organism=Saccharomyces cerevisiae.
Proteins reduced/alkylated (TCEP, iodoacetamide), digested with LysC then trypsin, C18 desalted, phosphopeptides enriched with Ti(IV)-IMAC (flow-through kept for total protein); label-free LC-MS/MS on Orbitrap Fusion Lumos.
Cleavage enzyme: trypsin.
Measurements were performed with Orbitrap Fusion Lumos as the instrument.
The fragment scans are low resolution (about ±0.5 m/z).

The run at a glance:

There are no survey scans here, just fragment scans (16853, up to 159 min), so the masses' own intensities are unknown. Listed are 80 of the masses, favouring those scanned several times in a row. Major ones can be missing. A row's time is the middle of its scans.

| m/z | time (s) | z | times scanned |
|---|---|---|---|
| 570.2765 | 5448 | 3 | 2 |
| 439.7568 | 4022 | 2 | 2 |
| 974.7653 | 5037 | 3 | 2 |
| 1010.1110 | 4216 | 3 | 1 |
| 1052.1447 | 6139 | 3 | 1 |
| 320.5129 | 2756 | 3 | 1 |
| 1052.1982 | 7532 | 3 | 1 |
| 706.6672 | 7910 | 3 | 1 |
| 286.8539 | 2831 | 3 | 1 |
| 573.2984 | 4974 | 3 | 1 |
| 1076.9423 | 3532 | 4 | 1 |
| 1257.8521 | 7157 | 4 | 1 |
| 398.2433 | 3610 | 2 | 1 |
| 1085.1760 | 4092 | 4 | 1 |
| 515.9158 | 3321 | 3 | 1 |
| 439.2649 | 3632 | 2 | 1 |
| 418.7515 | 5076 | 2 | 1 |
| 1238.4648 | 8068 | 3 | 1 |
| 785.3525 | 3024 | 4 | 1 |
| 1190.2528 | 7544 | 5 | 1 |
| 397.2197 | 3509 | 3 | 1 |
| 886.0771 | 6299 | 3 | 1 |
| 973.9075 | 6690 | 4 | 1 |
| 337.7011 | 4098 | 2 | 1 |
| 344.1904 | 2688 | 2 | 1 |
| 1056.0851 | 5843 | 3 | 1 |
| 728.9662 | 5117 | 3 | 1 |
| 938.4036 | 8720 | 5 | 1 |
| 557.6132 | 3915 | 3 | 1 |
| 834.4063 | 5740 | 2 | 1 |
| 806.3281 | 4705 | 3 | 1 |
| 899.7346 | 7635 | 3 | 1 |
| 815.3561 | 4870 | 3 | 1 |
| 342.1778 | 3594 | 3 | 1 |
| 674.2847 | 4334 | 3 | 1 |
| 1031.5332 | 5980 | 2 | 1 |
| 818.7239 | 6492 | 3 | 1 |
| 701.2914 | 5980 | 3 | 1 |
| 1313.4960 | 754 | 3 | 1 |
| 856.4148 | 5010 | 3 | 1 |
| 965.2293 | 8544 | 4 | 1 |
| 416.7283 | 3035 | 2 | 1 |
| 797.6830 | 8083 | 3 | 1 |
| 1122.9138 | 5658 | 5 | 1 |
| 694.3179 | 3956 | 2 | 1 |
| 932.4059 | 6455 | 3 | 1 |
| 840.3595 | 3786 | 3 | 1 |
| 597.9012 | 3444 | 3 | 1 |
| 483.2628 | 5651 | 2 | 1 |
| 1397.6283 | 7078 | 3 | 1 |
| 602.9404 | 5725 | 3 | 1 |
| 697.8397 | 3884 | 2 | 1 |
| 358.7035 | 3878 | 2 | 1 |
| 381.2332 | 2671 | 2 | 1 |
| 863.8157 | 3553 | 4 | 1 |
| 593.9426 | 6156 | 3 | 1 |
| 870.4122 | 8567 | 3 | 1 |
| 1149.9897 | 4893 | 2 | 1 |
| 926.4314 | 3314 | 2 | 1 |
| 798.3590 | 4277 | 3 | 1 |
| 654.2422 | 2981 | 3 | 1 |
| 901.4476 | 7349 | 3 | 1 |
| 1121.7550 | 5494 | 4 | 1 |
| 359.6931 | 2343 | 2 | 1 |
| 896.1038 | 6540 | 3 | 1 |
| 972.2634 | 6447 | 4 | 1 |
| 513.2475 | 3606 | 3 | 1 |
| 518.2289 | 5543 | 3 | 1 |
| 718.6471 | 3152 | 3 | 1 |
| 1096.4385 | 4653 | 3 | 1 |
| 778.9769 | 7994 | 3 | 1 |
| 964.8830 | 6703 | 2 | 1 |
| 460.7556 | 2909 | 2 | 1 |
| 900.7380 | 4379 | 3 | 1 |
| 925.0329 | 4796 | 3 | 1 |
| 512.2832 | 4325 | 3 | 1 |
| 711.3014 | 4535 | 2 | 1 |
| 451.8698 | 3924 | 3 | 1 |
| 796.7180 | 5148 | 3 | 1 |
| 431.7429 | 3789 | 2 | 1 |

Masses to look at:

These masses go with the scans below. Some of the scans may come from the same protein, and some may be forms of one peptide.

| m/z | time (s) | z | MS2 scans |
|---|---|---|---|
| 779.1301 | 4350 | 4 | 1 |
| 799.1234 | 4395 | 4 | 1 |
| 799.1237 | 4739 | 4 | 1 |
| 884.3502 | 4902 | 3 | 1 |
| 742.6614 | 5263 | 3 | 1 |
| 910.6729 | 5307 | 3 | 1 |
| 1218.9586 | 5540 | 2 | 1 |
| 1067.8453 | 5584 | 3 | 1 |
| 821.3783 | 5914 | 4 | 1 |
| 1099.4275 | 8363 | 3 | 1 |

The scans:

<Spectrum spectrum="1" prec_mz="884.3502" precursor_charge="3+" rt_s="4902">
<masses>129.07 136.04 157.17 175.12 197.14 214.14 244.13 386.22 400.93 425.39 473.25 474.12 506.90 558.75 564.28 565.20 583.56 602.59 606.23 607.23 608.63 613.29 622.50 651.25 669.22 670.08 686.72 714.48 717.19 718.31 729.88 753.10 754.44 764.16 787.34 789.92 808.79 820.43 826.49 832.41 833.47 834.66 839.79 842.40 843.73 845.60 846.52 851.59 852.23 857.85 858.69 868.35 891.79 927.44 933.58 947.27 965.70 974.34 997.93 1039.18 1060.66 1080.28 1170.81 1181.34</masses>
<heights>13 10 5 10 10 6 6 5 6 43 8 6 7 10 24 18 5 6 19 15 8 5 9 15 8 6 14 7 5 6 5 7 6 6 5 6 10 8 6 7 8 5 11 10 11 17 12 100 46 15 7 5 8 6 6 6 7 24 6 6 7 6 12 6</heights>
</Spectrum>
Leading candidate: GRGYGDFDS(+79.97)EDEDYDYGRSPNR picked at isotope +1
Confidence: firm, 98%
Fragment assignments:
851.59 prec-H3PO4(3+)
852.23 b15-H3PO4(2+)
425.39 y7(2+)
564.28 y9(2+)
606.23 b6
843.73 b14(2+)
175.12 y1
197.14 b2-NH3
808.79 y13(2+)
136.04 Y immonium
473.25 y4
891.79 y14(2+)
214.14 b2
157.17 y1-H2O
868.35 b8
386.22 y3

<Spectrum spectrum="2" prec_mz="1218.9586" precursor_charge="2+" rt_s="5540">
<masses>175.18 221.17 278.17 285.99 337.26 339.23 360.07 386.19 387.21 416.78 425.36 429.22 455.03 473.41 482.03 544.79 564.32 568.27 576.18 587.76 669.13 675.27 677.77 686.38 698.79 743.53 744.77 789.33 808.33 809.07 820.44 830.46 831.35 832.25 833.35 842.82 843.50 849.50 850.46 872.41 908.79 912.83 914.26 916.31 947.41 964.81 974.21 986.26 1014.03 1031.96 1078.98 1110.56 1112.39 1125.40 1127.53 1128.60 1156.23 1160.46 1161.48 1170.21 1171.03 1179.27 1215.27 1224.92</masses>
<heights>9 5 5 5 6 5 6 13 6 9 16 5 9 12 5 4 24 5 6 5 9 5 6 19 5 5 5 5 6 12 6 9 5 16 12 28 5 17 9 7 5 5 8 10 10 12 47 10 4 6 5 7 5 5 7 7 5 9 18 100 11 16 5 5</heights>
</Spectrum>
Leading candidate: GYGDFDS(+79.97)EDEDYDYGRSPNR
Confidence: firm, 99%
Fragment assignments:
1170.21 prec-H3PO4(2+)
974.21 y16-H3PO4(2+)
842.82 y14-H3PO4(2+)
686.38 y6
849.50 y7
386.19 y3
964.81 y8
473.41 y4
947.41 y8-NH3
175.18 y1
850.46 y7 iso1
1127.53 y9
1110.56 y9-NH3
221.17 b2
278.17 b3

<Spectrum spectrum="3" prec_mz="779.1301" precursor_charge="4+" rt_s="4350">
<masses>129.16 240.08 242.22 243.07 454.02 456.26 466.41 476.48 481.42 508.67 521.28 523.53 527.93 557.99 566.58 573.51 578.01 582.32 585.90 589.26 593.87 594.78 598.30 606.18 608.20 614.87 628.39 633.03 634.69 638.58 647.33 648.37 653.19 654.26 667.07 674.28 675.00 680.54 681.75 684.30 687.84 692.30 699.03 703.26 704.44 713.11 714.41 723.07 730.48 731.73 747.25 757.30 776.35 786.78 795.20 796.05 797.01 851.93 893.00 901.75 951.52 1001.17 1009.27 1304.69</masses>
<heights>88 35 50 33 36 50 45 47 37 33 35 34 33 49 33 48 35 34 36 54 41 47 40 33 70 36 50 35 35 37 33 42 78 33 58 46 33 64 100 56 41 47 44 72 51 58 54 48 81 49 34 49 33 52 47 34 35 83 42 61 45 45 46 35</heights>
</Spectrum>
Leading candidate: IQKEEEPENNTVIEGVKEESQPDENTK
Confidence: firm, 99%
Fragment assignments:
851.93 y15(2+)
703.26 y6
901.75 y16(2+)
628.39 b5
242.22 b2
757.30 b6
1009.27 y18(2+)
1304.69 y11
606.18 y5

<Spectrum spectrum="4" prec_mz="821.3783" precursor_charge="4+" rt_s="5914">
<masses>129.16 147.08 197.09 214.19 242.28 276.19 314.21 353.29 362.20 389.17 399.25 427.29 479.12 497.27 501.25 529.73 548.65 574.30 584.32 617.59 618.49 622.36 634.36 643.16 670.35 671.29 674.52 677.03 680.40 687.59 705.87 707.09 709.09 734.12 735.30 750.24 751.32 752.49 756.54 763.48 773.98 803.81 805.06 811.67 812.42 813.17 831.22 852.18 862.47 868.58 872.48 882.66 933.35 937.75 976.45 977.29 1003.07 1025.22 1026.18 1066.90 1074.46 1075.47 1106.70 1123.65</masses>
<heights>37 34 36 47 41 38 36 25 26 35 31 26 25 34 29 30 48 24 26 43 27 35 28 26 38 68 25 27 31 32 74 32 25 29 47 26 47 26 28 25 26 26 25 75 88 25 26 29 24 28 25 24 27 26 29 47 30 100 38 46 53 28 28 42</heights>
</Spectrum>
Leading candidate: QLGNTSS(+79.97)VANT(+79.97)PSEIPDAHKAEQEDIIEK picked at isotope +1
Confidence: tentative, 40%
Competing matches: QLGNTS(+79.97)SVANT(+79.97)PSEIPDAHKAEQEDIIEK picked at isotope +1, speculative, 20%; QLGNTS(+79.97)S(+79.97)VANTPSEIPDAHKAEQEDIIEK picked at isotope +1, speculative, 20%; QLGNT(+79.97)S(+79.97)SVANTPSEIPDAHKAEQEDIIEK picked at isotope +1, speculative, 5%
Fragment assignments for the leading candidate:
1025.22 y18(2+)
811.67 y14(2+)
705.87 y12(2+)
1074.46 y9
214.19 a2
617.59 y5
1123.65 y20-H3PO4(2+)
242.28 b2
670.35 b7-H3PO4 or y11(2+)
276.19 y2
129.16 y1-H2O
389.17 y3
622.36 y16(3+)
147.08 y1
1003.07 b27(3+)
976.45 y17(2+)
868.58 y15(2+)
1106.70 y19-H2O(2+)
1075.47 y9 iso1
933.35 y16(2+)
773.98 b14(2+)
584.32 b6-NH3
750.24 b7-H2O
763.48 y13(2+)

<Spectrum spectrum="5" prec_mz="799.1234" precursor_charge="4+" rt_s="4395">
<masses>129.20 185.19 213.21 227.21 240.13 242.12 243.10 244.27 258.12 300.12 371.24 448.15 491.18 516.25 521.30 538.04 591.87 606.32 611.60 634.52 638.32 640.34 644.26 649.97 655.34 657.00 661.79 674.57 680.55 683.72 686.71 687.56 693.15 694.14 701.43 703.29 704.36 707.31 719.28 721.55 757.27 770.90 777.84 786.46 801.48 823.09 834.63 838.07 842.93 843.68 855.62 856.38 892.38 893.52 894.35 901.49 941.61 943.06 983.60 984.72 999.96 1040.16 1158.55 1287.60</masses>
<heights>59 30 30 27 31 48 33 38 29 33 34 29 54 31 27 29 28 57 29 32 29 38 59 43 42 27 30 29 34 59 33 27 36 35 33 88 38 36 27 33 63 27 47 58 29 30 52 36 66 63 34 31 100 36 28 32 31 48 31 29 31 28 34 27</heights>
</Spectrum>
Relative to scan 3, this peptide measures about 79.97 Da heavier. The peaks in common include scan 3's b2, b6, y5 and y6. Moved by the same mass, divided by the ion's charge: that scan's y16(2+) to 941.61.
Leading candidate: IQKEEEPENNTVIEGVKEES(+79.97)QPDENTK
Confidence: firm, 98%
Fragment assignments:
892.38 y15(2+) or y16-H3PO4(2+)
703.29 y6
757.27 b6
786.46 y14-H3PO4(2+)
606.32 y5
491.18 y4
242.12 b2
943.06 y17-H3PO4(2+)
704.36 y6 iso1
1158.55 y10-H3PO4
941.61 y16(2+)
661.79 y17(3+)
1040.16 y18-H2O(2+)
657.00 b11(2+)
770.90 y13(2+)

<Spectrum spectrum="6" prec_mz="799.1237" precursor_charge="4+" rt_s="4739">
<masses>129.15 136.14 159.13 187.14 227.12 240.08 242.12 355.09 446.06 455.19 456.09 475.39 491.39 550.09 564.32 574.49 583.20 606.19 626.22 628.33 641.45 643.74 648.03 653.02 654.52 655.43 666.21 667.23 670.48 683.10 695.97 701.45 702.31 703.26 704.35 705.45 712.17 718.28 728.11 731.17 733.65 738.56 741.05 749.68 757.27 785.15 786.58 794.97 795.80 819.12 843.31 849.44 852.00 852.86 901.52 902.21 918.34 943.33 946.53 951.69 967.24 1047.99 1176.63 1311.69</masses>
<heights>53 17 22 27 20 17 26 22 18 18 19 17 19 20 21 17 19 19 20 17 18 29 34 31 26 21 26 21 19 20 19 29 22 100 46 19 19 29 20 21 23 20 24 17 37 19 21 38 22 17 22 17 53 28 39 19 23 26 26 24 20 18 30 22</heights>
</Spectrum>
Same precursor as scan 5, but 6 min later. A modification may sit on another residue here, which would move the fragments between the two sites. Shared peaks include that scan's b2, b6, y5 and y6.
Leading candidate: IQKEEEPENNT(+79.97)VIEGVKEESQPDENTK
Confidence: firm, 99%
Fragment assignments:
703.26 y6
129.15 y1-H2O
852.00 y15(2+)
704.35 y6 iso1
901.52 y16(2+)
757.27 b6
648.03 b11-H3PO4(2+)
653.02 y11(2+)
1176.63 y10
242.12 b2
918.34 y8
606.19 y5
628.33 b5

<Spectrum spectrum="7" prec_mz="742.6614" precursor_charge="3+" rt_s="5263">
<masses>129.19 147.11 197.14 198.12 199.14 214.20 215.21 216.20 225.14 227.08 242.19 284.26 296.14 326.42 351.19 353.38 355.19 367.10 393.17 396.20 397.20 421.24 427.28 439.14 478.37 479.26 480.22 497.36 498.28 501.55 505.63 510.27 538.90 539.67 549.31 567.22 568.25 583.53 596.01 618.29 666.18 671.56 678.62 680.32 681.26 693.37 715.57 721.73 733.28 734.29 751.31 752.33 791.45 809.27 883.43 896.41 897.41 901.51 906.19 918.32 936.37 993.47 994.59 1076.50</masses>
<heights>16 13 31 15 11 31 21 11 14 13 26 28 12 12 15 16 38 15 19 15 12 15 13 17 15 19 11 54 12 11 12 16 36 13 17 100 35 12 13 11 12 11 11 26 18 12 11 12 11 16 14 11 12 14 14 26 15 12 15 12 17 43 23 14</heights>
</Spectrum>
Leading candidate: QLGNT(+79.97)SSVANT(+79.97)PSEIPDAHK
Confidence: tentative, 55%
Competing matches: QLGNTS(+79.97)SVANT(+79.97)PSEIPDAHK, speculative, 30%; QLGNTSS(+79.97)VANT(+79.97)PSEIPDAHK, speculative, 10%
Fragment assignments for the leading candidate:
567.22 y5
497.36 y9(2+)
993.47 y9
355.19 y3
538.90 y10-H3PO4(2+)
568.25 y5 iso1
214.20 a2
284.26 y2 or y5(2+)
242.19 b2
680.32 y6
896.41 y8
994.59 y9 iso1
936.37 b17(2+)
897.41 y8 iso1
396.20 b4-NH3
1076.50 y10-H3PO4
225.14 b2-NH3
809.27 y7
596.01 y11-H3PO4(2+)
147.11 y1

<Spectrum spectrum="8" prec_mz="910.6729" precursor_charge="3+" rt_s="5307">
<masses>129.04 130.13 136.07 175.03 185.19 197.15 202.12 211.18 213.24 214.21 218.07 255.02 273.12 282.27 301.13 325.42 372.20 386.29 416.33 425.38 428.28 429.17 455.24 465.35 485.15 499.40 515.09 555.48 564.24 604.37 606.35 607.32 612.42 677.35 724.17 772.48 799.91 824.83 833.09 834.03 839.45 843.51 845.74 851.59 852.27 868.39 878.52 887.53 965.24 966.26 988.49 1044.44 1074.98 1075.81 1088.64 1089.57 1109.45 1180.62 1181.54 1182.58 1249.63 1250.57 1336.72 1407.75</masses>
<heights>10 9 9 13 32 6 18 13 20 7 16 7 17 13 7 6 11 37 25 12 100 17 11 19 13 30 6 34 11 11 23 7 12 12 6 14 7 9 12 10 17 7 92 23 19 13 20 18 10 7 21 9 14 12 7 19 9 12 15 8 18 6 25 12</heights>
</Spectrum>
Leading candidate: GRGYGDFDS(+79.97)EDEDYDYGRS(+79.97)PNR
Confidence: firm, 99%
Fragment assignments:
386.29 y3
555.48 y9-H3PO4(2+)
416.33 y7-H3PO4(2+) or b4-H2O
606.35 b6
1089.57 b18(2+)
852.27 b15-H3PO4(2+)
465.35 y7(2+)
218.07 b4(2+)
1181.54 y19-H3PO4(2+) or b11-H3PO4
175.03 y1
868.39 b8
677.35 y11-H3PO4(2+)
455.24 y4-H3PO4
604.37 y9(2+)
136.07 Y immonium
1109.45 y9-H3PO4
1044.44 y8
607.32 b6 iso1
197.15 b2-NH3

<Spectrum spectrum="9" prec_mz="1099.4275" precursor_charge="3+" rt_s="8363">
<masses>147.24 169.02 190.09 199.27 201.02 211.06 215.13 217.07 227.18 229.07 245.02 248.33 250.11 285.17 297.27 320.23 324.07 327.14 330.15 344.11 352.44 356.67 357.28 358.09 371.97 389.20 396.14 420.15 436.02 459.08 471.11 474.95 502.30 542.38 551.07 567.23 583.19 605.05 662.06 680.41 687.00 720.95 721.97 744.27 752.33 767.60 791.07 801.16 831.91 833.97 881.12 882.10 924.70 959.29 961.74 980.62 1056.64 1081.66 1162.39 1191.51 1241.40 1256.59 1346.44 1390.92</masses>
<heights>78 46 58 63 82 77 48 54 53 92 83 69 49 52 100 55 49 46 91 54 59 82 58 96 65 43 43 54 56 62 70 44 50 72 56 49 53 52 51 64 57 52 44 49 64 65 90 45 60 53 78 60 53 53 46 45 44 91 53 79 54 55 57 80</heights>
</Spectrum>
Leading candidate: EMDEVEEDDEDDDQPMIS(+79.97)PDNSIFGDTK picked at isotope +1
Confidence: good, 85%
Fragment assignments:
147.24 y1
248.33 y2
767.60 y7
680.41 y6
420.15 y4
567.23 y5
980.62 y17(2+)

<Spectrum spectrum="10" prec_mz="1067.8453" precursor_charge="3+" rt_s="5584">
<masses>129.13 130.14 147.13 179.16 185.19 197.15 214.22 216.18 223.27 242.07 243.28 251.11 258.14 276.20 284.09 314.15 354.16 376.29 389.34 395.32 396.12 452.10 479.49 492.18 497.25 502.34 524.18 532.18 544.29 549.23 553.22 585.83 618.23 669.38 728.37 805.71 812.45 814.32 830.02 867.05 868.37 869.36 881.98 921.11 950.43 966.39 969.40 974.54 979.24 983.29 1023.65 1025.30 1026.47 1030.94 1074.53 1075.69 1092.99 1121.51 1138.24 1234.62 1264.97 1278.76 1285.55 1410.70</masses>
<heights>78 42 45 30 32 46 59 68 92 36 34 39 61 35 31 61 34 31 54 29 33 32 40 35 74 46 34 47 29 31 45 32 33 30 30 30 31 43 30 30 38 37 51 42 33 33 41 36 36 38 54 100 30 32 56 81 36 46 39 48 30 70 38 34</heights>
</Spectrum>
Leading candidate: QLGNTSS(+79.97)VANTPSEIPDAHKAEQEDIIEK
Confidence: tentative, 40%
Competing matches: QLGNTS(+79.97)SVANTPSEIPDAHKAEQEDIIEK, speculative, 35%; QLGNTSSVANT(+79.97)PSEIPDAHKAEQEDIIEK, speculative, 5%
Fragment assignments for the leading candidate:
1025.30 y18(2+) or y28(3+)
1075.69 y19(2+)
129.13 y1-H2O
214.22 a2
1074.53 y9
389.34 y3
502.34 y4
147.13 y1
868.37 y15(2+) or b25-H3PO4(3+)
242.07 b2
276.20 y2
1410.70 y12
830.02 b16-H2O(2+) or b24-H3PO4(3+)
728.37 y6-H2O
669.38 b13(2+)
395.32 b4-H2O

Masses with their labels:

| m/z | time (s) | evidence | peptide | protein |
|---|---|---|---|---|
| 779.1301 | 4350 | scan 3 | IQKEEEPENNTVIEGVKEESQPDENTK | SWI3 |
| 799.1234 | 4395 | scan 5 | IQKEEEPENNTVIEGVKEES(+79.97)QPDENTK | SWI3 |
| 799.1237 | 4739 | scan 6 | IQKEEEPENNT(+79.97)VIEGVKEESQPDENTK | SWI3 |
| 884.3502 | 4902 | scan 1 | GRGYGDFDS(+79.97)EDEDYDYGRSPNR picked at isotope +1 | YSC84 |
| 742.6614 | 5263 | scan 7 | QLGNT(+79.97)SSVANT(+79.97)PSEIPDAHK (site uncertain) | SWI3 |
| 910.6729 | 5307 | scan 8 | GRGYGDFDS(+79.97)EDEDYDYGRS(+79.97)PNR | YSC84 |
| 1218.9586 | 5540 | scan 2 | GYGDFDS(+79.97)EDEDYDYGRSPNR | YSC84 |
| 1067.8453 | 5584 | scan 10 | QLGNTSS(+79.97)VANTPSEIPDAHKAEQEDIIEK (site uncertain) | SWI3 |
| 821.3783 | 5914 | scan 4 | QLGNTSS(+79.97)VANT(+79.97)PSEIPDAHKAEQEDIIEK picked at isotope +1 (site uncertain) | SWI3 |
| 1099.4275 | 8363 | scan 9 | EMDEVEEDDEDDDQPMIS(+79.97)PDNSIFGDTK picked at isotope +1 | SWI3 |

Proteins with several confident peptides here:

- Scans 1, 2 and 8: 2 peptides of Protein YSC84 (YSC84, P32793). These scans cover residues 293-314 of its 468 residues.
- Scans 3, 4, 5, 6, 7, 9 and 10: 4 peptides of SWI/SNF complex subunit SWI3 (SWI3, P32591). These scans cover residues 166-220 and 225-253 of its 825 residues.